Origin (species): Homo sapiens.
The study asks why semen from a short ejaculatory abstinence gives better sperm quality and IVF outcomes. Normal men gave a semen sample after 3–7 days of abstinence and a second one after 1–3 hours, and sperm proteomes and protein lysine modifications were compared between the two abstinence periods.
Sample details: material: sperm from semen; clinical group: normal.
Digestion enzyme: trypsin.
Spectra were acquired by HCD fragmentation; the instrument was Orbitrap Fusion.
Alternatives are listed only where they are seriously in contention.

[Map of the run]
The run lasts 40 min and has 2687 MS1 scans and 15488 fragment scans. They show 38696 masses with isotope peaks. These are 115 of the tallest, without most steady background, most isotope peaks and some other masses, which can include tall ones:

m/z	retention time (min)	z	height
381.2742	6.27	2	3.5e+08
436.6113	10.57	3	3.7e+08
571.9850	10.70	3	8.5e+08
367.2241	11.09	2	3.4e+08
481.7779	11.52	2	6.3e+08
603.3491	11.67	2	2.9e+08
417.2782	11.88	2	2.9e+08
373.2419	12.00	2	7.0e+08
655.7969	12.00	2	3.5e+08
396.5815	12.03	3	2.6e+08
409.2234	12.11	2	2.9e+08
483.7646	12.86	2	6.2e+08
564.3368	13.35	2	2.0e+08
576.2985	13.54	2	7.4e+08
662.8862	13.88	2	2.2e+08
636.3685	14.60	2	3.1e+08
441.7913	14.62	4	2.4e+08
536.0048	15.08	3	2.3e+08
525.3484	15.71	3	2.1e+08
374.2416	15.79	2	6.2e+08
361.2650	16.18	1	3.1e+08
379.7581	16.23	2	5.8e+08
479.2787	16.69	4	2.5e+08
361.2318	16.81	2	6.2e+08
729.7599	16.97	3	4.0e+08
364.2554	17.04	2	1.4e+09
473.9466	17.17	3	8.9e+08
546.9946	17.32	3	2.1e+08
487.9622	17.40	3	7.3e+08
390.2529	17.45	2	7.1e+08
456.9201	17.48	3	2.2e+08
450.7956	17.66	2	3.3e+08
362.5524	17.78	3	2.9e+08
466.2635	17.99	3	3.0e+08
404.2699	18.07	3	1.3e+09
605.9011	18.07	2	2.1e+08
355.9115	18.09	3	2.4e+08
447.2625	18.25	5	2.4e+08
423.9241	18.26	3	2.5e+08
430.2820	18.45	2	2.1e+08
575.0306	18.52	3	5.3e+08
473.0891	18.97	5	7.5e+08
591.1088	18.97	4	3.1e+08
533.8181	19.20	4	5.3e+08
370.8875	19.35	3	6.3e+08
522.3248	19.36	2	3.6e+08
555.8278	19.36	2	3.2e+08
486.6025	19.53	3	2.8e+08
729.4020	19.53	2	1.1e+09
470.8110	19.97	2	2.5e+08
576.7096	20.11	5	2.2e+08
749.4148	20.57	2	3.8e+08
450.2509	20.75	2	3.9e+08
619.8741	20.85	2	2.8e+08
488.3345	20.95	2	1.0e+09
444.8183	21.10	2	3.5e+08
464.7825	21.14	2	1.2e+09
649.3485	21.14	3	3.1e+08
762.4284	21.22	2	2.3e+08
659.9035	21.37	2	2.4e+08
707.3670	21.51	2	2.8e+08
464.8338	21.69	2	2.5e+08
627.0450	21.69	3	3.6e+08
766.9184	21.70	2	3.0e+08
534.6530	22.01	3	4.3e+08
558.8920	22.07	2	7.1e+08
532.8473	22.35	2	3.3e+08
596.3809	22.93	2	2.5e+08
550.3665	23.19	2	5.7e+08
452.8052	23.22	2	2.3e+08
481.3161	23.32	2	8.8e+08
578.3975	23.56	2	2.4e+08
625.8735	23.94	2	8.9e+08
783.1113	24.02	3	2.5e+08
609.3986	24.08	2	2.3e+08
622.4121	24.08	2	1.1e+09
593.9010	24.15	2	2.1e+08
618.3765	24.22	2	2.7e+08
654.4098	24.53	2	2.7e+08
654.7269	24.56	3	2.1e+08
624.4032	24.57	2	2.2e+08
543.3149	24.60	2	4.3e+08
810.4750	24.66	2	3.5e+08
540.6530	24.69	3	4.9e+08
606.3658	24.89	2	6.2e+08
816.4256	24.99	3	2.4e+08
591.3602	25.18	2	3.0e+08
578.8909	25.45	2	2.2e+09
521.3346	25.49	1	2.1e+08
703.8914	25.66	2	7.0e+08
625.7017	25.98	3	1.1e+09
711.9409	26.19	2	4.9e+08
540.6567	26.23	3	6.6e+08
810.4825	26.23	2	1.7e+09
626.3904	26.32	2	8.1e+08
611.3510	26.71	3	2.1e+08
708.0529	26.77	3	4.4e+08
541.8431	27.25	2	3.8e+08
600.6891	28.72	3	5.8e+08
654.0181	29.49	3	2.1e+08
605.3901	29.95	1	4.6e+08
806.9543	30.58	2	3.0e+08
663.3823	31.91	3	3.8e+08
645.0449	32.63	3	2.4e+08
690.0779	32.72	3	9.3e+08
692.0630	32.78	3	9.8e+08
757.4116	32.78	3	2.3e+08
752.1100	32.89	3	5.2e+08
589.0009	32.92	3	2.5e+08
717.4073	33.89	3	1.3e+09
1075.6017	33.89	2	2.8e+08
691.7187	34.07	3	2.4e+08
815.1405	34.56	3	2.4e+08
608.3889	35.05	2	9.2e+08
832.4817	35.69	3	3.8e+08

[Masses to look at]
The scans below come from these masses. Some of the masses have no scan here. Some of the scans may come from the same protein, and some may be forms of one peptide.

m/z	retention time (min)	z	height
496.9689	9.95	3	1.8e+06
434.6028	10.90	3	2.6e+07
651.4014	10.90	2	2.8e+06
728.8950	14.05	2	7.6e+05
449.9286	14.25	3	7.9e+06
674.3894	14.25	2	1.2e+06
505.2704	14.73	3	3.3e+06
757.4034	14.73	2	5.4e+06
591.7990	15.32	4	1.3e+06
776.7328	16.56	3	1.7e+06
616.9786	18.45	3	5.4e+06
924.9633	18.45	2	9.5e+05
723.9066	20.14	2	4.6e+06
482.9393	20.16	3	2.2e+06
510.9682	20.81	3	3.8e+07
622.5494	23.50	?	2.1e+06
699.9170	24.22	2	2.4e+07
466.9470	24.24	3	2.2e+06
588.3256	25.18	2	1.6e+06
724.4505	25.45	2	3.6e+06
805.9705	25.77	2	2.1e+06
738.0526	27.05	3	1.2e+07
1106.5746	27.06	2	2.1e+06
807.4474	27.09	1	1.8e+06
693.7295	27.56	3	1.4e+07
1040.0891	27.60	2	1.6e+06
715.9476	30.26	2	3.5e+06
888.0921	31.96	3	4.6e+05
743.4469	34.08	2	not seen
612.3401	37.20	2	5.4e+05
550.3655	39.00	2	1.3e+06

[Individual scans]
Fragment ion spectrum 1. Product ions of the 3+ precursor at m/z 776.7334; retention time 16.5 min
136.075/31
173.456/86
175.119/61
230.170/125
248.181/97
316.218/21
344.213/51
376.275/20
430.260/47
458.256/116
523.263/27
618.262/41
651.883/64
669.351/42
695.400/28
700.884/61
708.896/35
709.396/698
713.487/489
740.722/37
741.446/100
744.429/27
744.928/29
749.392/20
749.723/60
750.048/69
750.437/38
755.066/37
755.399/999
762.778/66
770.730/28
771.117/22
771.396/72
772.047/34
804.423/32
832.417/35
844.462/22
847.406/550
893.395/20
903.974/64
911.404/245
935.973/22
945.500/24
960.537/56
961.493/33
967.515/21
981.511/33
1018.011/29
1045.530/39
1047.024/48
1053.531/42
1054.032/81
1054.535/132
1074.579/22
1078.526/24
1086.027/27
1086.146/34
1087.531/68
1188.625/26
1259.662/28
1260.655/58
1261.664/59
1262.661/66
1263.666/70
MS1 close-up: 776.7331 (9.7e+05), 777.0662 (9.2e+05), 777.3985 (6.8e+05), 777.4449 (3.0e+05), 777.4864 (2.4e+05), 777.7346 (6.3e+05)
Assigned peaks: 175.119 [y1], 523.263 [y4], 911.404 [y8], 935.973 [y14++], 344.213 [b1], 458.256 [b2], 669.351 [b4], 832.417 [b5], 945.500 [b6], 651.883 [b7++], 709.396 [b8++], 847.406 [y8-CH4SO], 893.395 [y8-H2O], 903.974 [y14-CH4SO++], 700.884 [b8-NH3++], 316.218 [a1], 430.260 [a2], 804.423 [a5], 755.399 [p-CH4SO+++], 770.730 [p-H2O+++], 960.537 [internal PNYIK[TMT6plex]D], 136.075 [imm Y], 230.170 [whole tag]
Peptide: [TMT6plex]-NNPNYIK[TMT6plex]DPGM[Oxidation]SGYQR
Conf.: very strong, 99%
Alternative assignments: nothing close

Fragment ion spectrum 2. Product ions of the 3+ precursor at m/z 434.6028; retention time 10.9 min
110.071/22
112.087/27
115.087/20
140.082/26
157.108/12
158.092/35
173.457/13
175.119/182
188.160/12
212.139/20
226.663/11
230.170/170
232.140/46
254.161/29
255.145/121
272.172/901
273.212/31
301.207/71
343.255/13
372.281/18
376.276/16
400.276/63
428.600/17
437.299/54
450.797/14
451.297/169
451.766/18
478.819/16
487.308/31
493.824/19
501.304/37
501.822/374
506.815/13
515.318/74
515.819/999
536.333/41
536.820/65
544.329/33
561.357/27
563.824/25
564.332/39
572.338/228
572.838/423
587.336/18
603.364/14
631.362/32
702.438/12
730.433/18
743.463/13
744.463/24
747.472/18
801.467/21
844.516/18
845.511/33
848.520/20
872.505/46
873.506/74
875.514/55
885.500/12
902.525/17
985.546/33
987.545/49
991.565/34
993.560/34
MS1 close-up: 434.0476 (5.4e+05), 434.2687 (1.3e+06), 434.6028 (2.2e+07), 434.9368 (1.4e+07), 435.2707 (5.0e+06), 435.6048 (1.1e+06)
Assigned peaks: 175.119 [y1], 272.172 [y2], 902.525 [y6], 451.766 [y6++], 501.304 [y7++], 301.207 [b1], 400.276 [b2], 487.308 [b3], 544.329 [b4], 451.297 [b5++], 515.819 [b6++], 157.108 [y1-H2O], 158.092 [y1-NH3], 254.161 [y2-H2O], 255.145 [y2-NH3], 885.500 [y6-NH3], 506.815 [b6-H2O++], 273.212 [a1], 372.281 [a2], 428.600 [p-H2O+++], 631.362 [internal SGK[TMT6plex]E], 112.087 [imm R-NH3], 230.170 [whole tag]
Peptide: [TMT6plex]-AVSGK[TMT6plex]EPR
Conf.: very strong, 99%
Alternative assignments: nothing close

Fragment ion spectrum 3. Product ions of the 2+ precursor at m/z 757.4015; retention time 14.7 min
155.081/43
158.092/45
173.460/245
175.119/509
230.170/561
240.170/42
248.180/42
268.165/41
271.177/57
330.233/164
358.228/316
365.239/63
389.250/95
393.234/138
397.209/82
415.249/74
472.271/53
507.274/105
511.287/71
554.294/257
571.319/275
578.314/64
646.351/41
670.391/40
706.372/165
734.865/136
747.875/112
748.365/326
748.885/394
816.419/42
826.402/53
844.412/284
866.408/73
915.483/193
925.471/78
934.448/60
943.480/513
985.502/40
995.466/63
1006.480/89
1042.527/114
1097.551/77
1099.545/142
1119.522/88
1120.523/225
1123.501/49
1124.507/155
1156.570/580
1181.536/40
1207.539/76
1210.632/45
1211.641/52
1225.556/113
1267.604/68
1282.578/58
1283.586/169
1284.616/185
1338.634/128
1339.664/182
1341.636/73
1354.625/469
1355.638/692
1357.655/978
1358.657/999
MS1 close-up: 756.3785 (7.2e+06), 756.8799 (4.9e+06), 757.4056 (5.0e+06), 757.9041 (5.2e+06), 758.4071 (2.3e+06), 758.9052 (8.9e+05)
Assigned peaks: 175.119 [y1], 571.319 [y5], 670.391 [y6], 985.502 [y11], 1042.527 [y12], 1099.545 [y13], 1156.570 [y14], 358.228 [b1], 415.249 [b2], 472.271 [b3], 844.412 [b9], 943.480 [b10], 1097.551 [b12], 1210.632 [b13], 1339.664 [b14], 158.092 [y1-NH3], 554.294 [y5-NH3], 511.287 [b4-H2O], 826.402 [b9-H2O], 925.471 [b10-H2O], 330.233 [a1], 816.419 [a9], 915.483 [a10], 748.885 [p-NH3++], 268.165 [internal PGI], 397.209 [internal PGIE], 230.170 [whole tag], 1211.641 [b13 13C]
Peptide: [TMT6plex]-QGGGGGGGSVPGIER
Conf.: very strong, 99%
Alternative assignments: nothing close
Apparently also in the isolation window: [TMT6plex]-YNAQC[Carbamidomethyl]QETIR/2 at m/z 756.38, with 389.250 [y3], 507.274 [b2], 578.314 [b3], 646.351 [y5], 706.372 [b4], 1119.522 [y9], 1123.501 [b7]

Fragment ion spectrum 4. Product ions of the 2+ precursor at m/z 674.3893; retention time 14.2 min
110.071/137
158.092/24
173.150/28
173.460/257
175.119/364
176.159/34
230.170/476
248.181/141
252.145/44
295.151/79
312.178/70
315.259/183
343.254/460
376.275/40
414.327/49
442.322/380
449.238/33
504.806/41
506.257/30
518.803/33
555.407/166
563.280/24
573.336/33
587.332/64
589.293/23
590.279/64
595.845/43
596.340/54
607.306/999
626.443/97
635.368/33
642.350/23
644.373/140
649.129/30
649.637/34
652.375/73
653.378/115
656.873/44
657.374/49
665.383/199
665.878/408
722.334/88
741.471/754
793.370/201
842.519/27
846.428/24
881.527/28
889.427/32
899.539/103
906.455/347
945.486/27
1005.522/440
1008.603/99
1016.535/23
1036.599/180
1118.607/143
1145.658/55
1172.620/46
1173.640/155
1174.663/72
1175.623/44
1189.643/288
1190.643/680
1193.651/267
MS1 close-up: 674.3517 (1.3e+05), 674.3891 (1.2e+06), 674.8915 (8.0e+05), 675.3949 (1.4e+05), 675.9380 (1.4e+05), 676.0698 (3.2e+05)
Assigned peaks: 175.119 [y1], 312.178 [y2], 449.238 [y3], 506.257 [y4], 607.306 [y5], 722.334 [y6], 793.370 [y7], 906.455 [y8], 1005.522 [y9], 343.254 [b1], 442.322 [b2], 555.407 [b3], 626.443 [b4], 741.471 [b5], 842.519 [b6], 899.539 [b7], 1036.599 [b8], 518.803 [b8++], 587.332 [b9++], 158.092 [y1-NH3], 295.151 [y2-NH3], 589.293 [y5-H2O], 590.279 [y5-NH3], 889.427 [y8-NH3], 881.527 [b7-H2O], 315.259 [a1], 414.327 [a2], 1008.603 [a8], 665.383 [p-H2O++], 665.878 [p-NH3++], 110.071 [imm H], 230.170 [whole tag]
Peptide: [TMT6plex]-LVIADTGHHR
Conf.: very strong, 99%
Alternative assignments: nothing close

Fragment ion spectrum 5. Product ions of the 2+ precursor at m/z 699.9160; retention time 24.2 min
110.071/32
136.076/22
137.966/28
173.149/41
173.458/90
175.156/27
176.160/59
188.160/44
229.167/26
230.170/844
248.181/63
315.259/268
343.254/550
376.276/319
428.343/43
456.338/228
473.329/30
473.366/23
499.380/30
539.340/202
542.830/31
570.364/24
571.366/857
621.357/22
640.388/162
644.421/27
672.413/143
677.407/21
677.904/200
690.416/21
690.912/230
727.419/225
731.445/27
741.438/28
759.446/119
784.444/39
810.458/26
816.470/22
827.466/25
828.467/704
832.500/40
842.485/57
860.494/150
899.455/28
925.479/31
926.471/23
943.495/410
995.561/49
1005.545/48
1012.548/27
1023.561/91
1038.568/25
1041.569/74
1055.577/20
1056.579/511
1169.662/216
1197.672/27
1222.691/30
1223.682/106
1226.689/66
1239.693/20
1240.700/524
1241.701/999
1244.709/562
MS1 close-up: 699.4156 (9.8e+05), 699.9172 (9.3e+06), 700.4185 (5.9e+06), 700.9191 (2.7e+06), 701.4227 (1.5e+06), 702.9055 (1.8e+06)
Assigned peaks: 376.276 [y1], 539.340 [y2], 640.388 [y3], 727.419 [y4], 828.467 [y5], 943.495 [y6], 1056.579 [y7], 343.254 [b1], 456.338 [b2], 571.366 [b3], 672.413 [b4], 759.446 [b5], 860.494 [b6], 1023.561 [b7], 810.458 [y5-H2O], 925.479 [y6-H2O], 926.471 [y6-NH3], 1038.568 [y7-H2O], 741.438 [b5-H2O], 842.485 [b6-H2O], 1005.545 [b7-H2O], 315.259 [a1], 428.343 [a2], 644.421 [a4], 731.445 [a5], 832.500 [a6], 995.561 [a7], 690.912 [p-H2O++], 136.076 [imm Y], 230.170 [whole tag]
Peptide: [TMT6plex]-LLDTSTYK[TMT6plex]
Conf.: very strong, 99%
Alternative assignments: nothing close

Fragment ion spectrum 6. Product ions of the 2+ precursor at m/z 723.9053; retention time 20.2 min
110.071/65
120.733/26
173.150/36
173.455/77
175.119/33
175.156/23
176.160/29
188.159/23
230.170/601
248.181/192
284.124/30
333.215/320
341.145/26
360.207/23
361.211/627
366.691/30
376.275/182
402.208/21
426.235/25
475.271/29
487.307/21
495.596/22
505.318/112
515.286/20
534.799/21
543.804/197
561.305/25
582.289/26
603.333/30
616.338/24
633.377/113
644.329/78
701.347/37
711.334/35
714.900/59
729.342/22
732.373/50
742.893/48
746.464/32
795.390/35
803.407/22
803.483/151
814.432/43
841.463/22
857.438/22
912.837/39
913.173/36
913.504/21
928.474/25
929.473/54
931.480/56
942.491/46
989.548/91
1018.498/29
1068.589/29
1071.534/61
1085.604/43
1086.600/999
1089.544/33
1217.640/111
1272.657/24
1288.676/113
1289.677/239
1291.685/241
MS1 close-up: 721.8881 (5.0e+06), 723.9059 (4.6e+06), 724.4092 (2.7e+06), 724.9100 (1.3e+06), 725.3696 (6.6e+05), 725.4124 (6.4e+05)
Assigned peaks: 376.275 [y1], 505.318 [y2], 633.377 [y3], 746.464 [y4], 803.483 [y5], 989.548 [y7], 1086.600 [y8], 543.804 [y8++], 361.211 [b1], 515.286 [b3], 644.329 [b4], 701.347 [b5], 814.432 [b6], 942.491 [b7], 1071.534 [b8], 487.307 [y2-H2O], 1068.589 [y8-H2O], 534.799 [y8-H2O++], 333.215 [a1], 714.900 [p-H2O++], 284.124 [internal PGE], 341.145 [internal PGEG], 582.289 [internal PGEGLQ], 230.170 [whole tag]
Peptide: [TMT6plex]-MPGEGLQEK[TMT6plex]
Conf.: very strong, 99%
Alternative assignments: nothing close

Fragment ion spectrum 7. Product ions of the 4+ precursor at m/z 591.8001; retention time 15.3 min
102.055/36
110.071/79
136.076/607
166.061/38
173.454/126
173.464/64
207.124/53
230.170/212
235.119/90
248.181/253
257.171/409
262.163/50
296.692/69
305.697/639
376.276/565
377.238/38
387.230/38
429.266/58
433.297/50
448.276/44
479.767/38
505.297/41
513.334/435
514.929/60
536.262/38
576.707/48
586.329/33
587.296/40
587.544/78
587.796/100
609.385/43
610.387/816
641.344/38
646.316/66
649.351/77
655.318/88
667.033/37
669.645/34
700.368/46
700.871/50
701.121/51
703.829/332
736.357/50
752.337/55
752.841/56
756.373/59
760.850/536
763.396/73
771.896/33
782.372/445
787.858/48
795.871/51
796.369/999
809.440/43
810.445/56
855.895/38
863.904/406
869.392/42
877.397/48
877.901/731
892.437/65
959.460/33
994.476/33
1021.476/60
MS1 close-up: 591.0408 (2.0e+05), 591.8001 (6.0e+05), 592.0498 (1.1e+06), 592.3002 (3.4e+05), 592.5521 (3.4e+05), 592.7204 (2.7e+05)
Assigned peaks: 376.276 [y1], 513.334 [y2], 257.171 [y2++], 610.387 [y3], 305.697 [y3++], 387.230 [y4++], 479.767 [y6++], 994.476 [y16++], 377.238 [b1], 448.276 [b2], 505.297 [b3], 649.351 [b5], 763.396 [b6], 892.437 [b7], 1021.476 [b8], 646.316 [b10++], 703.829 [b11++], 760.850 [b12++], 796.369 [b13++], 877.901 [b14++], 752.337 [b12-NH3++], 787.858 [b13-NH3++], 869.392 [b14-NH3++], 587.296 [p-H2O++++], 587.544 [p-NH3++++], 207.124 [internal PH-CO], 235.119 [internal PH], 102.055 [imm E], 110.071 [imm H], 136.076 [imm Y], 230.170 [whole tag], 587.796 [p-NH3++++ 13C], 752.841 [b12-NH3++ 13C]
Peptide: [TMT6plex]-FAGSGNEENRN[Deamidated]NAYPHK[TMT6plex]
Conf.: strong, 90%
Alternative assignments: [TMT6plex]-FAGSGNEEN[Deamidated]RNNAYPHK[TMT6plex], very weak, 5%

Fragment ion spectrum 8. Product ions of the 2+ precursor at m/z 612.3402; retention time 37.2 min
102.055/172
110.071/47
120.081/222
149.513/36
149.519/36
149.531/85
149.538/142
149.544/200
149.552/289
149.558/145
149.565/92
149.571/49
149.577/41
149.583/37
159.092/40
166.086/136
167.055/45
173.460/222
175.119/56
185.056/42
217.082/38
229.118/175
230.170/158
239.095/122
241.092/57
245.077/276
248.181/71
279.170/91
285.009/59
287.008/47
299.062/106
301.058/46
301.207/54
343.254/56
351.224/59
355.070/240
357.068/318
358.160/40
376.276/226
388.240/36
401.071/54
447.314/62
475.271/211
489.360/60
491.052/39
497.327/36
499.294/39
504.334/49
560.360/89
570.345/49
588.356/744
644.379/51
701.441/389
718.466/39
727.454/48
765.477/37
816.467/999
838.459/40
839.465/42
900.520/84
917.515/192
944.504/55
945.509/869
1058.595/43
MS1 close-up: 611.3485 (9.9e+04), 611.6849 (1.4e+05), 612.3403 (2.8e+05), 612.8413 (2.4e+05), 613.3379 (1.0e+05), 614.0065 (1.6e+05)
Assigned peaks: 166.086 [y1], 279.170 [y2], 301.207 [b1], 388.240 [b2], 475.271 [b3], 588.356 [b4], 701.441 [b5], 816.467 [b6], 945.509 [b7], 1058.595 [b8], 570.345 [b4-H2O], 560.360 [a4], 917.515 [a7], 217.082 [internal DE-CO], 229.118 [internal ID], 245.077 [internal DE], 358.160 [internal IDE], 102.055 [imm E], 120.081 [imm F], 230.170 [whole tag]
Peptide: [TMT6plex]-ASSIIDELF
Conf.: very strong, 99%
Alternative assignments: nothing close

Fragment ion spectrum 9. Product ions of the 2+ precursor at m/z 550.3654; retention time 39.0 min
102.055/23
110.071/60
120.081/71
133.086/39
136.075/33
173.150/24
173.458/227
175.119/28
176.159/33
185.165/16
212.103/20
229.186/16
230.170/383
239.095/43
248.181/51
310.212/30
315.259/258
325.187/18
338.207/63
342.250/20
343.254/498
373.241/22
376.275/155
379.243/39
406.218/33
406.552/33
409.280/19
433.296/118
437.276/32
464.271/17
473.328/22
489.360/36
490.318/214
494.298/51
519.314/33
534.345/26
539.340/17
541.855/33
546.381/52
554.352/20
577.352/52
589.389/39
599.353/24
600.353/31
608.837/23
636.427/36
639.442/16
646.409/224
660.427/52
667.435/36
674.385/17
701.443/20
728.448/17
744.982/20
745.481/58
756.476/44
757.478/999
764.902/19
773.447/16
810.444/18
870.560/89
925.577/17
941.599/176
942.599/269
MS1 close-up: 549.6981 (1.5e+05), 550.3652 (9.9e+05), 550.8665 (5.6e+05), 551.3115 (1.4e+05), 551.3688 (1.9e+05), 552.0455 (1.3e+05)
Assigned peaks: 376.275 [y1], 433.296 [y2], 490.318 [y3], 589.389 [y4], 660.427 [y5], 757.478 [y6], 379.243 [y6++], 343.254 [b1], 667.435 [b5], 315.259 [a1], 639.442 [a5], 541.855 [p-NH3++], 325.187 [internal PAVG], 230.170 [whole tag]
Peptide: [TMT6plex]-IPAVGGK[TMT6plex]
Conf.: very strong, 98%
Alternative assignments: nothing close

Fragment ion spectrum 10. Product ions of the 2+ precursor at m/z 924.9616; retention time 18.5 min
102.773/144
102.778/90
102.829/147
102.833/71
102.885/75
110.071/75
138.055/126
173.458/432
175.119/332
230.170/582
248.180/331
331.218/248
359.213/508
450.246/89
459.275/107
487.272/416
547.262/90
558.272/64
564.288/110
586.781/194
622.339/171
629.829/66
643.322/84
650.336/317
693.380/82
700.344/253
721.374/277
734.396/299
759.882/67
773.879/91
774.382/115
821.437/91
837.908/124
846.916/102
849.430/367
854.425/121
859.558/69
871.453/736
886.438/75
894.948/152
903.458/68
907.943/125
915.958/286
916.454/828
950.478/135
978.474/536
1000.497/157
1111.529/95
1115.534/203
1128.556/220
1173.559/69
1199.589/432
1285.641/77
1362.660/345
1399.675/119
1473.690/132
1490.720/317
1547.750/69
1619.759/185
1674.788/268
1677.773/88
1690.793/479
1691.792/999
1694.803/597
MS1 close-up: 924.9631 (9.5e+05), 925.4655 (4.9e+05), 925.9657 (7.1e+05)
Assigned peaks: 175.119 [y1], 450.246 [y3], 564.288 [y4], 734.396 [y6], 871.453 [y7], 1000.497 [y8], 1128.556 [y9], 1199.589 [y10], 1362.660 [y11], 1490.720 [y12], 359.213 [b1], 487.272 [b2], 650.336 [b3], 721.374 [b4], 849.430 [b5], 978.474 [b6], 1115.534 [b7], 558.272 [b7++], 586.781 [b8++], 1285.641 [b9], 643.322 [b9++], 1399.675 [b10], 700.344 [b10++], 773.879 [b11++], 837.908 [b12++], 547.262 [y4-NH3], 854.425 [y7-NH3], 1111.529 [y9-NH3], 1473.690 [y12-NH3], 331.218 [a1], 459.275 [a2], 622.339 [a3], 693.380 [a4], 821.437 [a5], 950.478 [a6], 915.958 [p-H2O++], 916.454 [p-NH3++], 110.071 [imm H], 230.170 [whole tag], 774.382 [b11++ 13C]
Peptide: [TMT6plex]-EQYAQEHGLNFQR
Conf.: very strong, 99%
Alternative assignments: nothing close

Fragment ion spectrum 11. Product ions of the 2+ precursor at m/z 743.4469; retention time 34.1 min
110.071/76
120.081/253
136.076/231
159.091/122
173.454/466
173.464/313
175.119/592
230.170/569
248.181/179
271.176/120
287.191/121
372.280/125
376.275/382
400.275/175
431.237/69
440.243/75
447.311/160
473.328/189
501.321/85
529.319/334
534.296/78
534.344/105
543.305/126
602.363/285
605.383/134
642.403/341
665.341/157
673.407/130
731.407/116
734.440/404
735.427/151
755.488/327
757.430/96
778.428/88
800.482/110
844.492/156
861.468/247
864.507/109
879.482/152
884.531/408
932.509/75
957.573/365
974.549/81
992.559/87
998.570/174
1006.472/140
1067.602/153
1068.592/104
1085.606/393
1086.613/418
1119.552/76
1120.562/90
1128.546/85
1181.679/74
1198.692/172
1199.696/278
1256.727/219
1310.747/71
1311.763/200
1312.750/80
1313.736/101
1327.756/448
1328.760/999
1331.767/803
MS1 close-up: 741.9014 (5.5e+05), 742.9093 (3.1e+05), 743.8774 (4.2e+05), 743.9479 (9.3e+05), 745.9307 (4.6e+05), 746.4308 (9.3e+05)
Assigned peaks: 175.119 [y1], 602.363 [y5], 731.407 [y6], 844.492 [y7], 957.573 [y8], 1086.613 [y9], 1199.696 [y10], 287.191 [b1], 400.275 [b2], 529.319 [b3], 642.403 [b4], 755.488 [b5], 884.531 [b6], 998.570 [b7], 1085.606 [b8], 1198.692 [b9], 1311.763 [b10], 271.176 [y2-NH3], 1067.602 [b8-H2O], 372.280 [a2], 501.321 [a3], 734.440 [p-H2O++], 230.170 [whole tag]
Peptide: [TMT6plex]-GLELLENSLLR
Conf.: very strong, 99%
Alternative assignments: nothing close

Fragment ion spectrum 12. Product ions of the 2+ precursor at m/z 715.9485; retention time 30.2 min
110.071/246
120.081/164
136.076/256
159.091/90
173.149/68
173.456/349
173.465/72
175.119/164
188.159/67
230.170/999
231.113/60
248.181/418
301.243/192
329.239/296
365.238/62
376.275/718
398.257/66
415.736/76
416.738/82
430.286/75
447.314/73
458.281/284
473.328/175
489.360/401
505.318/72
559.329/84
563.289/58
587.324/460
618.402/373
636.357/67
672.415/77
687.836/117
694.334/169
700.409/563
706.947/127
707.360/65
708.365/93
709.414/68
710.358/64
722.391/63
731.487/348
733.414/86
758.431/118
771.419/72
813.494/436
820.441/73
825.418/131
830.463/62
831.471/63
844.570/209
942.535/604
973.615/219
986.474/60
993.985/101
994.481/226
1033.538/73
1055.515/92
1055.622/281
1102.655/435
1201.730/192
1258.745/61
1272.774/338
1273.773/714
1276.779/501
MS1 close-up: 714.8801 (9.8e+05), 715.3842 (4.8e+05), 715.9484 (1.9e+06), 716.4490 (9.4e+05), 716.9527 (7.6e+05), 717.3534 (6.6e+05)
Assigned peaks: 376.275 [y1], 489.360 [y2], 618.402 [y3], 731.487 [y4], 844.570 [y5], 973.615 [y6], 1102.655 [y7], 329.239 [b1], 458.281 [b2], 587.324 [b3], 700.409 [b4], 813.494 [b5], 942.535 [b6], 1055.622 [b7], 301.243 [a1], 430.286 [a2], 559.329 [a3], 672.415 [a4], 706.947 [p-H2O++], 230.170 [whole tag]
Peptide: [TMT6plex]-VEELIEIK[TMT6plex]
Conf.: very strong, 99%
Alternative assignments: nothing close

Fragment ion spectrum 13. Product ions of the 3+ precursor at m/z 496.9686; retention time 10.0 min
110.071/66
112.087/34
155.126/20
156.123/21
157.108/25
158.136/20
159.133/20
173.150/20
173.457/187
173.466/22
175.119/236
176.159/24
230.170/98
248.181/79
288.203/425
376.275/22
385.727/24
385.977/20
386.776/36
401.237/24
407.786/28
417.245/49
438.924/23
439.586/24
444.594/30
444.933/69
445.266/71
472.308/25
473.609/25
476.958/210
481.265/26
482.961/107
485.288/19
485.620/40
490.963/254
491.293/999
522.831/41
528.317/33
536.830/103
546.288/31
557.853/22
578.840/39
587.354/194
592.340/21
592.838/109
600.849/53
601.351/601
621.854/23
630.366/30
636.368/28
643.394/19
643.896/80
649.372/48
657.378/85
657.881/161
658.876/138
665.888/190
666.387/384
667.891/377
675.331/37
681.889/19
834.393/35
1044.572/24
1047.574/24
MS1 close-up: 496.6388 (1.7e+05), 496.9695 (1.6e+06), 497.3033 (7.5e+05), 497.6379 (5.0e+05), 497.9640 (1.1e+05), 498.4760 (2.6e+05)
Assigned peaks: 175.119 [y1], 288.203 [y2], 417.245 [y3], 546.288 [y4], 675.331 [y5], 407.786 [b3++], 472.308 [b4++], 536.830 [b5++], 601.351 [b6++], 157.108 [y1-H2O], 528.317 [b5-NH3++], 592.340 [b6-H2O++], 592.838 [b6-NH3++], 490.963 [p-H2O+++], 491.293 [p-NH3+++], 112.087 [imm R-NH3], 230.170 [whole tag]
Peptide: [TMT6plex]-AK[TMT6plex]REEELR
Conf.: moderate, 75%
Alternative assignments: nothing close

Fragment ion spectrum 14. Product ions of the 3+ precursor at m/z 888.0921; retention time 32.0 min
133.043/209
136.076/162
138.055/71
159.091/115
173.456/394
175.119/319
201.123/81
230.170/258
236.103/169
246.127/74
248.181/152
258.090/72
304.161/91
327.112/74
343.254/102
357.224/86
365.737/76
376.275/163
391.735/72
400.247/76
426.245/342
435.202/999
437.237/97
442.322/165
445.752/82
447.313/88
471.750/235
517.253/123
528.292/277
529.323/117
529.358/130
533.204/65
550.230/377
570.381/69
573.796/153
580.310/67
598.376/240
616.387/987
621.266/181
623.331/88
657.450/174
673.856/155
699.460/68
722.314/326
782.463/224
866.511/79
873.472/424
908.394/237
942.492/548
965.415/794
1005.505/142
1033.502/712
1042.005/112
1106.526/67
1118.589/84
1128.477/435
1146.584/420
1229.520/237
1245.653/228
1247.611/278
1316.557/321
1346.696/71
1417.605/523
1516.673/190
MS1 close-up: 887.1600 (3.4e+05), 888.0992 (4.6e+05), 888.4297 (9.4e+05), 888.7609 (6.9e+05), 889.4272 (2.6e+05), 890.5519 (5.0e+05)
Assigned peaks: 175.119 [y1], 304.161 [y2], 435.202 [y3], 550.230 [y4], 621.266 [y5], 722.314 [y6], 908.394 [y7], 965.415 [y8], 1128.477 [y9], 1229.520 [y10], 1316.557 [y11], 1417.605 [y12], 1516.673 [y13], 343.254 [b1], 442.322 [b2], 529.358 [b3], 616.387 [b4], 873.472 [b6], 1033.502 [b7], 1146.584 [b8], 1245.653 [b9], 1346.696 [b10], 533.204 [y4-NH3], 598.376 [b4-H2O], 1005.505 [a7], 1118.589 [a8], 201.123 [internal VT], 258.090 [internal PC[Carbamidomethyl]], 133.043 [imm C(cam)], 136.076 [imm Y], 159.091 [imm W], 230.170 [whole tag]
Peptide: [TMT6plex]-LVSSPC[Carbamidomethyl]C[Carbamidomethyl]IVTSTYGWTAN[Deamidated]MER
Conf.: very strong, 99%
Alternative assignments: nothing close

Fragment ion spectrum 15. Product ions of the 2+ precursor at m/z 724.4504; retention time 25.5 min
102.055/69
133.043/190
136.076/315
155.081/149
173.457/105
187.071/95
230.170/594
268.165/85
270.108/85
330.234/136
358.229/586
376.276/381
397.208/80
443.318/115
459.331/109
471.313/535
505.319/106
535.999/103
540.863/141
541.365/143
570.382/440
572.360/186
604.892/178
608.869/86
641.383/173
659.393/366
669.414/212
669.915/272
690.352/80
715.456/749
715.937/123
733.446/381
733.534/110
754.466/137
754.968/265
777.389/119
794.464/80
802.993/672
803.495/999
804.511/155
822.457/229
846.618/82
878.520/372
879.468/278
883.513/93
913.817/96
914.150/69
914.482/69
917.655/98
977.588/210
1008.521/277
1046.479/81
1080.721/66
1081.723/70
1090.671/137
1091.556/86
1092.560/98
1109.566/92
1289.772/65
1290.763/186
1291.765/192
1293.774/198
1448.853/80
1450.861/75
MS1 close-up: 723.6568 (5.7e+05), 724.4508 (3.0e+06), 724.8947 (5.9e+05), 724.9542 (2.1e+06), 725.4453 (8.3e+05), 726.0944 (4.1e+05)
Assigned peaks: 376.276 [y1], 505.319 [y2], 715.456 [y4], 878.520 [y5], 977.588 [y6], 1090.671 [y7], 358.229 [b1], 471.313 [b2], 570.382 [b3], 733.446 [b4], 330.234 [a1], 443.318 [a2], 715.937 [p-NH3++], 102.055 [imm E], 136.076 [imm Y], 230.170 [whole tag]
Peptide: [TMT6plex]-QIVYPLEK[TMT6plex]
Conf.: very strong, 99%
Alternative assignments: nothing close

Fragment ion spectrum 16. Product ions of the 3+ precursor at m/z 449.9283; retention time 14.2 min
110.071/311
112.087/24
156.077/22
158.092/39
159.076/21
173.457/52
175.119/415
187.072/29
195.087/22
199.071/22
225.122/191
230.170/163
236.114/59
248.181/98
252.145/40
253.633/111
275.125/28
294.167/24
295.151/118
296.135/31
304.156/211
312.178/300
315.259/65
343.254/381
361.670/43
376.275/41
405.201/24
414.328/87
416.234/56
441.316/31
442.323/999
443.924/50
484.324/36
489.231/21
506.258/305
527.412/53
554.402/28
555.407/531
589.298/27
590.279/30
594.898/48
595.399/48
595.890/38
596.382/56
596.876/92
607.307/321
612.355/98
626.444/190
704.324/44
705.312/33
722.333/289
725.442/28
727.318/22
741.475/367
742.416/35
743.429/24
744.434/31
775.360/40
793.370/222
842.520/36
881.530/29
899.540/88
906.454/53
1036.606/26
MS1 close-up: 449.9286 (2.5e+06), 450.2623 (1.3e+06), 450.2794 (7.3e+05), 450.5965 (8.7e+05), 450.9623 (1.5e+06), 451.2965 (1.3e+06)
The same neutral mass as scan 4, at another charge and at about the same time. The peaks in common include that scan's b8, y1, y2, y4, y5, y6, y7 and y8.
Assigned peaks: 175.119 [y1], 312.178 [y2], 225.122 [y3++], 506.258 [y4], 253.633 [y4++], 607.307 [y5], 304.156 [y5++], 722.333 [y6], 361.670 [y6++], 793.370 [y7], 906.454 [y8], 343.254 [b1], 442.323 [b2], 555.407 [b3], 626.444 [b4], 741.475 [b5], 842.520 [b6], 899.540 [b7], 1036.606 [b8], 158.092 [y1-NH3], 294.167 [y2-H2O], 295.151 [y2-NH3], 489.231 [y4-NH3], 589.298 [y5-H2O], 590.279 [y5-NH3], 704.324 [y6-H2O], 705.312 [y6-NH3], 775.360 [y7-H2O], 881.530 [b7-H2O], 315.259 [a1], 414.328 [a2], 527.412 [a3], 443.924 [p-H2O+++], 159.076 [internal TG], 187.072 [internal AD], 195.087 [internal GH], 275.125 [internal HH], 296.135 [internal TGH], 110.071 [imm H], 112.087 [imm R-NH3], 230.170 [whole tag]
Peptide: [TMT6plex]-LVIADTGHHR
Conf.: very strong, 99%
Alternative assignments: nothing close

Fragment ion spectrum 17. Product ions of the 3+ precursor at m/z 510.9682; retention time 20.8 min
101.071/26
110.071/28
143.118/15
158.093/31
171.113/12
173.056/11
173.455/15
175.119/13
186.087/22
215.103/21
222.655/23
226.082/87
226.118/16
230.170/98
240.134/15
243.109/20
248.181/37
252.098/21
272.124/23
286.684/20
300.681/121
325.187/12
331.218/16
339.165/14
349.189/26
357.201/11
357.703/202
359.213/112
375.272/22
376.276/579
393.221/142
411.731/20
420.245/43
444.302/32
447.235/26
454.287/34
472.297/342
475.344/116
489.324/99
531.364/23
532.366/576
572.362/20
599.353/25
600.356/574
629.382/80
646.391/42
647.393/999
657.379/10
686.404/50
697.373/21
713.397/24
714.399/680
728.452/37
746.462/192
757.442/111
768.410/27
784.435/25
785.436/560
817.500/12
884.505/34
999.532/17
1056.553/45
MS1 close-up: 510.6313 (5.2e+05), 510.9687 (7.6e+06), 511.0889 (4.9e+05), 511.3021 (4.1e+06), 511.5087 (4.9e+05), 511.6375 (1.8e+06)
Assigned peaks: 376.276 [y1], 475.344 [y2], 532.366 [y3], 647.393 [y4], 746.462 [y5], 817.500 [y6], 359.213 [b1], 472.297 [b2], 600.356 [b3], 714.399 [b4], 785.436 [b5], 884.505 [b6], 999.532 [b7], 1056.553 [b8], 629.382 [y4-H2O], 454.287 [b2-H2O], 697.373 [b4-NH3], 768.410 [b5-NH3], 331.218 [a1], 444.302 [a2], 572.362 [a3], 686.404 [a4], 757.442 [a5], 143.118 [internal AV-CO], 158.093 [internal NA-CO], 171.113 [internal AV], 173.056 [internal N[Deamidated]G], 186.087 [internal NA], 215.103 [internal VN[Deamidated]], 243.109 [internal QN], 272.124 [internal VN[Deamidated]G], 101.071 [imm Q], 230.170 [whole tag]
Peptide: [TMT6plex]-EIQNAVN[Deamidated]GVK[TMT6plex]
Conf.: very strong, 99%
Alternative assignments: nothing close

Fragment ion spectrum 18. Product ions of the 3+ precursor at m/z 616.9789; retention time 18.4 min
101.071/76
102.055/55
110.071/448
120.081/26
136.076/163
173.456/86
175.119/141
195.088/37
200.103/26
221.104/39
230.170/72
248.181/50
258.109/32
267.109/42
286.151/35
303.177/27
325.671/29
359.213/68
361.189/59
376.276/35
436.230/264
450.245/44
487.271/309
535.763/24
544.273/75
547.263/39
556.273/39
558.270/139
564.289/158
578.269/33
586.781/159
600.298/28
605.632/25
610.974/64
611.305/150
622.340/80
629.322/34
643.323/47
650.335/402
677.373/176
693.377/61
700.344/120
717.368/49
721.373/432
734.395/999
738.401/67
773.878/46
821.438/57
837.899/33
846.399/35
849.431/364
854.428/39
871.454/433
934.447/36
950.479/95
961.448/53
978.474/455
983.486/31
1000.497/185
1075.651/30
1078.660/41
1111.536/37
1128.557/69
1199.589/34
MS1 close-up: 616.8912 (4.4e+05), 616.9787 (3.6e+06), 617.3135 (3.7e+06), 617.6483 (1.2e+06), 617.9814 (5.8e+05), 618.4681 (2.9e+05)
Same neutral mass as scan 10, in a different charge state and at about the same time. The peaks in common include that scan's y1, y3, y4, y6, y7, y8, y9 and y10.
Assigned peaks: 175.119 [y1], 303.177 [y2], 450.245 [y3], 564.289 [y4], 677.373 [y5], 734.395 [y6], 871.454 [y7], 436.230 [y7++], 1000.497 [y8], 1128.557 [y9], 1199.589 [y10], 600.298 [y10++], 359.213 [b1], 487.271 [b2], 650.335 [b3], 721.373 [b4], 849.431 [b5], 978.474 [b6], 558.270 [b7++], 586.781 [b8++], 643.323 [b9++], 700.344 [b10++], 773.878 [b11++], 286.151 [y2-NH3], 547.263 [y4-NH3], 717.368 [y6-NH3], 854.428 [y7-NH3], 1111.536 [y9-NH3], 556.273 [y9-NH3++], 961.448 [b6-NH3], 578.269 [b8-NH3++], 622.340 [a3], 693.377 [a4], 821.438 [a5], 950.479 [a6], 610.974 [p-H2O+++], 611.305 [p-NH3+++], 195.088 [internal HG], 200.103 [internal AQ], 258.109 [internal QE], 267.109 [internal EH], 101.071 [imm Q], 102.055 [imm E], 110.071 [imm H], 120.081 [imm F], 136.076 [imm Y], 230.170 [whole tag]
Peptide: [TMT6plex]-EQYAQEHGLNFQR
Conf.: very strong, 99%
Alternative assignments: nothing close

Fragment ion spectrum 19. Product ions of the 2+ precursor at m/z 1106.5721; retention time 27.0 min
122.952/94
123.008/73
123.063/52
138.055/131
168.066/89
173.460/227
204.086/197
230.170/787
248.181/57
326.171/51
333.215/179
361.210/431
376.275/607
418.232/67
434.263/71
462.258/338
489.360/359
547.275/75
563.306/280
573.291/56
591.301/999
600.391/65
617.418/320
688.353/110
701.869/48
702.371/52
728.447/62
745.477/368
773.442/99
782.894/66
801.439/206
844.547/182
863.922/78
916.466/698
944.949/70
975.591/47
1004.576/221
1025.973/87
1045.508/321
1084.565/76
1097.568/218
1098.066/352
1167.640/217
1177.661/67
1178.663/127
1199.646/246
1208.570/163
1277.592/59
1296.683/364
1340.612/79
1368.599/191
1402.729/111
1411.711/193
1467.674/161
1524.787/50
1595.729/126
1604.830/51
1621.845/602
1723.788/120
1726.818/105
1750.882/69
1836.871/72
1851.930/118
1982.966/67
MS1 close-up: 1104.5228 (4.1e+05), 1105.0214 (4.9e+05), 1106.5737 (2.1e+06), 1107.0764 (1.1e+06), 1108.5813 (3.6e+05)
Assigned peaks: 376.275 [y1], 489.360 [y2], 617.418 [y3], 745.477 [y4], 844.547 [y5], 1004.576 [y6], 1167.640 [y7], 1296.683 [y8], 1411.711 [y9], 1524.787 [y10], 1621.845 [y11], 1750.882 [y12], 1851.930 [y13], 361.210 [b1], 462.258 [b2], 591.301 [b3], 688.353 [b4], 801.439 [b5], 916.466 [b6], 1045.508 [b7], 1208.570 [b8], 1368.599 [b9], 1467.674 [b10], 1595.729 [b11], 1723.788 [b12], 1836.871 [b13], 600.391 [y3-NH3], 728.447 [y4-NH3], 1604.830 [y11-NH3], 573.291 [b3-H2O], 333.215 [a1], 434.263 [a2], 563.306 [a3], 773.442 [a5], 1340.612 [a9], 1097.568 [p-H2O++], 1098.066 [p-NH3++], 326.171 [internal PID], 230.170 [whole tag]
Peptide: [TMT6plex]-MTEPIDEYC[Carbamidomethyl]VQQLK[TMT6plex]
Conf.: very strong, 99%
Alternative assignments: nothing close

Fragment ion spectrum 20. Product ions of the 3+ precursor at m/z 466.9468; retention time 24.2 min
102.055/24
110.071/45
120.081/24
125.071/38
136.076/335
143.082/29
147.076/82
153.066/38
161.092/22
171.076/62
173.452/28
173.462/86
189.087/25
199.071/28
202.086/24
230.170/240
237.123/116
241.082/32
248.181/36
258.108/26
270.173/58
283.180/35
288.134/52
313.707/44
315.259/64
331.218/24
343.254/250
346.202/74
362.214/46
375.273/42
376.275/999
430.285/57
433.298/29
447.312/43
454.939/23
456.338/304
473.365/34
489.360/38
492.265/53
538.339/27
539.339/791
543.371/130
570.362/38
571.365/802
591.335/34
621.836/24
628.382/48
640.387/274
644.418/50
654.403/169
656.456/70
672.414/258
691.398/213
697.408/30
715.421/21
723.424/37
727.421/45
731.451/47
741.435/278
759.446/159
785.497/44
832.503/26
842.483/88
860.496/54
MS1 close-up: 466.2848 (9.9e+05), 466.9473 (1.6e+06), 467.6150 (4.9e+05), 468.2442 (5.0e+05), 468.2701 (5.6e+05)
Same neutral mass as scan 5, in a different charge state and at about the same time. Shared peaks include that scan's b3, b4, b5, b6, y1, y2, y3 and y4.
Assigned peaks: 376.275 [y1], 539.339 [y2], 270.173 [y2++], 640.387 [y3], 727.421 [y4], 343.254 [b1], 456.338 [b2], 571.365 [b3], 672.414 [b4], 759.446 [b5], 860.496 [b6], 654.403 [b4-H2O], 741.435 [b5-H2O], 842.483 [b6-H2O], 315.259 [a1], 543.371 [a3], 644.418 [a4], 731.451 [a5], 832.503 [a6], 161.092 [internal TS-CO], 171.076 [internal TS-H2O], 189.087 [internal TS], 136.076 [imm Y], 230.170 [whole tag]
Peptide: [TMT6plex]-LLDTSTYK[TMT6plex]
Conf.: very strong, 99%
Alternative assignments: nothing close

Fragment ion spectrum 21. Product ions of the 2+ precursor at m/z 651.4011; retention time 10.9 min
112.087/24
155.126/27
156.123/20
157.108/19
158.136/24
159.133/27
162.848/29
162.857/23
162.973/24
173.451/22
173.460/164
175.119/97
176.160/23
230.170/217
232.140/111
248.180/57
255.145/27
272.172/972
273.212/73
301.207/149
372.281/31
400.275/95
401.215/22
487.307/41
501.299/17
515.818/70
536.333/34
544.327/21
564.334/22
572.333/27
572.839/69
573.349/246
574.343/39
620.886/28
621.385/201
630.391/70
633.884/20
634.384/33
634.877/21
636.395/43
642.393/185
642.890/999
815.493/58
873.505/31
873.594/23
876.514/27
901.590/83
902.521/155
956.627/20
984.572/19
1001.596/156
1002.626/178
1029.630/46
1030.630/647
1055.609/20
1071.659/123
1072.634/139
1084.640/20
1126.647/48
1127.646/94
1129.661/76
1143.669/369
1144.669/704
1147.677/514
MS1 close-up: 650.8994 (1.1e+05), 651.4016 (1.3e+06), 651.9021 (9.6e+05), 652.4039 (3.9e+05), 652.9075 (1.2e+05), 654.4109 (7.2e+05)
The same neutral mass as scan 2, in a different charge state and at about the same time. Recurring here: that scan's b2, b3, b4, b6++, y1, y2, y6 and y7++.
Assigned peaks: 175.119 [y1], 272.172 [y2], 401.215 [y3], 815.493 [y5], 902.521 [y6], 1001.596 [y7], 501.299 [y7++], 301.207 [b1], 400.275 [b2], 487.307 [b3], 544.327 [b4], 901.590 [b5], 1030.630 [b6], 515.818 [b6++], 157.108 [y1-H2O], 255.145 [y2-NH3], 984.572 [y7-NH3], 273.212 [a1], 372.281 [a2], 873.594 [a5], 642.393 [p-H2O++], 642.890 [p-NH3++], 112.087 [imm R-NH3], 230.170 [whole tag]
Peptide: [TMT6plex]-AVSGK[TMT6plex]EPR
Conf.: very strong, 99%
Alternative assignments: nothing close

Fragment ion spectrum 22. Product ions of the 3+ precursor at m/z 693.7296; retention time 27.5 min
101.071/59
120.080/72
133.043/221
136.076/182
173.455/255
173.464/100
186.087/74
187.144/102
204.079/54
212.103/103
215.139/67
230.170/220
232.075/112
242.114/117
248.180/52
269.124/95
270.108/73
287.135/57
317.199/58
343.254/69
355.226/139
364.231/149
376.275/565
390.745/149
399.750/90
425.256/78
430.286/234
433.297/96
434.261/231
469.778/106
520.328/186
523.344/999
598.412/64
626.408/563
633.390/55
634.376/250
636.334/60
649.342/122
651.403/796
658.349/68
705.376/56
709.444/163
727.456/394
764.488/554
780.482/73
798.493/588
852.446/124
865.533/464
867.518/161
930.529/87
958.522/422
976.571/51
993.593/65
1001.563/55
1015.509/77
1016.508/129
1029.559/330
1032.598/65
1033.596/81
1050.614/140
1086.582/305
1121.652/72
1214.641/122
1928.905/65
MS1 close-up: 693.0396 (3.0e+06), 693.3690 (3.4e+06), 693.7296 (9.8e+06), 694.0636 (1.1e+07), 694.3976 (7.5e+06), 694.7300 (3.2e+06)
Assigned peaks: 376.275 [y1], 523.344 [y2], 651.403 [y3], 764.488 [y4], 865.533 [y5], 993.593 [y6], 1050.614 [y7], 1121.652 [y8], 343.254 [b1], 430.286 [b2], 626.408 [b4], 727.456 [b5], 798.493 [b6], 958.522 [b7], 1029.559 [b8], 1086.582 [b9], 1214.641 [b10], 633.390 [y3-H2O], 634.376 [y3-NH3], 976.571 [y6-NH3], 1032.598 [y7-H2O], 1033.596 [y7-NH3], 709.444 [b5-H2O], 780.482 [b6-H2O], 598.412 [a4], 930.529 [a7], 1001.563 [a8], 186.087 [internal GQ], 187.144 [internal TL-CO], 204.079 [internal AC[Carbamidomethyl]-CO], 215.139 [internal TL], 232.075 [internal AC[Carbamidomethyl]], 269.124 [internal GQT-H2O], 287.135 [internal GQT], 101.071 [imm Q], 120.080 [imm F], 133.043 [imm C(cam)], 230.170 [whole tag]
Peptide: [TMT6plex]-LSPVTAC[Carbamidomethyl]AGQTLQFK[TMT6plex]
Conf.: very strong, 99%
Alternative assignments: nothing close
Apparently also in the isolation window: [TMT6plex]-YAPSGFYIASGDVSGK[TMT6plex]/3 at m/z 693.04, with 433.297 [y2], 520.328 [y3], 705.376 [b5], 852.446 [b6], 1015.509 [b7]

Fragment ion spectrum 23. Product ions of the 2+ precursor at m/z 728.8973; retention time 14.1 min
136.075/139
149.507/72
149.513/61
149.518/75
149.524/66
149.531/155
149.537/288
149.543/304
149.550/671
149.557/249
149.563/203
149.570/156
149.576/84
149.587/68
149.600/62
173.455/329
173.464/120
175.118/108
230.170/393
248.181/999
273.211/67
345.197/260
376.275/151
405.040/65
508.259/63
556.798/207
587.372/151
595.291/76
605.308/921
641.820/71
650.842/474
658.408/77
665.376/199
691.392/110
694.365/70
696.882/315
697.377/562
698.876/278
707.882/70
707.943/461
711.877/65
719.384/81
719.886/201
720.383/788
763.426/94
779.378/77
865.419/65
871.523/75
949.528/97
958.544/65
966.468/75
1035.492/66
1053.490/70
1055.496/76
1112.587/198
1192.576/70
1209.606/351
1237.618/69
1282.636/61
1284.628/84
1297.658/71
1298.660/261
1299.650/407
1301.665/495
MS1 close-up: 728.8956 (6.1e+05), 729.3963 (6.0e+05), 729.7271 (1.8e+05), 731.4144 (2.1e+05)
Assigned peaks: -
Peptide: not identified

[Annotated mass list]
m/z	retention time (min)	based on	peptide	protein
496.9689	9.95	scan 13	[TMT6plex]-AK[TMT6plex]REEELR (uncertain)	EIF3A, if the peptide is right
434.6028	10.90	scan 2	[TMT6plex]-AVSGK[TMT6plex]EPR	PSMD3
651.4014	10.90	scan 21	[TMT6plex]-AVSGK[TMT6plex]EPR	PSMD3
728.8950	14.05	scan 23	unlabelled	-
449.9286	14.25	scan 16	[TMT6plex]-LVIADTGHHR	NHLRC2
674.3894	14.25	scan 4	[TMT6plex]-LVIADTGHHR	NHLRC2
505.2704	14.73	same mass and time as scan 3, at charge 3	[TMT6plex]-QGGGGGGGSVPGIER	HNRNPM
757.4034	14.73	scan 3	[TMT6plex]-QGGGGGGGSVPGIER	HNRNPM
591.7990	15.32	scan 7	[TMT6plex]-FAGSGNEENRN[Deamidated]NAYPHK[TMT6plex] (site uncertain)	NHLRC2
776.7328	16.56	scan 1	[TMT6plex]-NNPNYIK[TMT6plex]DPGM[Oxidation]SGYQR	EFCAB5
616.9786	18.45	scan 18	[TMT6plex]-EQYAQEHGLNFQR	PMVK
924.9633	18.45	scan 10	[TMT6plex]-EQYAQEHGLNFQR	PMVK
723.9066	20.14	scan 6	[TMT6plex]-MPGEGLQEK[TMT6plex]	EFCAB5
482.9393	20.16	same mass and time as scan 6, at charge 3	[TMT6plex]-MPGEGLQEK[TMT6plex]	EFCAB5
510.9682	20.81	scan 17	[TMT6plex]-EIQNAVN[Deamidated]GVK[TMT6plex]	CLU
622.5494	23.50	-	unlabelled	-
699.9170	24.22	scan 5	[TMT6plex]-LLDTSTYK[TMT6plex]	PMVK
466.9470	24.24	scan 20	[TMT6plex]-LLDTSTYK[TMT6plex]	PMVK
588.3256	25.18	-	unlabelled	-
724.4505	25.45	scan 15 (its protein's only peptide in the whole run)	[TMT6plex]-QIVYPLEK[TMT6plex]	CFAP61 (rests on one peptide)
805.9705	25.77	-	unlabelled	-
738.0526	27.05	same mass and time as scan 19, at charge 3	[TMT6plex]-MTEPIDEYC[Carbamidomethyl]VQQLK[TMT6plex]	HSP90AB1 (or a close relative)
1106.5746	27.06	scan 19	[TMT6plex]-MTEPIDEYC[Carbamidomethyl]VQQLK[TMT6plex]	HSP90AB1 (or a close relative)
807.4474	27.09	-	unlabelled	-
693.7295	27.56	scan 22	[TMT6plex]-LSPVTAC[Carbamidomethyl]AGQTLQFK[TMT6plex]	NHLRC2
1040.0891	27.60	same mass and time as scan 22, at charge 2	[TMT6plex]-LSPVTAC[Carbamidomethyl]AGQTLQFK[TMT6plex]	NHLRC2
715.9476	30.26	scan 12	[TMT6plex]-VEELIEIK[TMT6plex]	GLMN
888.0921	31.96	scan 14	[TMT6plex]-LVSSPC[Carbamidomethyl]C[Carbamidomethyl]IVTSTYGWTAN[Deamidated]MER	HSP90AB1
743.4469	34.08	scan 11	[TMT6plex]-GLELLENSLLR	GLMN
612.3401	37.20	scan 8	[TMT6plex]-ASSIIDELF	CLU
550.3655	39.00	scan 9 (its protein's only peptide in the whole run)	[TMT6plex]-IPAVGGK[TMT6plex]	ARID2 (rests on one peptide)

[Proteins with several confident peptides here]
- Scans 1 and 6: 2 peptides of EF-hand calcium-binding domain-containing protein 5 (EFCAB5, A4FU69). These scans cover residues 221-236 and 1495-1503 of its 1503 residues.
- Scans 4, 7, 16 and 22: 3 peptides of NHL repeat-containing protein 2 (NHLRC2, Q8NBF2). These scans cover residues 238-247, 390-406 and 603-617 of its 726 residues.
- Scans 5, 10, 18 and 20: 2 peptides of Phosphomevalonate kinase (PMVK, Q15126). These scans cover residues 49-69 of its 192 residues.
- Scans 8 and 17: 2 peptides of Clusterin (CLU, P10909). These scans cover residues 45-54 and 183-191 of its 449 residues.
- Scans 11 and 12: 2 peptides of Glomulin (GLMN, Q92990). These scans cover residues 335-345 and 575-582 of its 594 residues.
- Scans 14 and 19: 2 peptides of Heat shock protein HSP 90-beta (HSP90AB1, P08238). These scans cover residues 513-526 and 584-604 of its 724 residues. 1 of the peptides could also come from a close relative.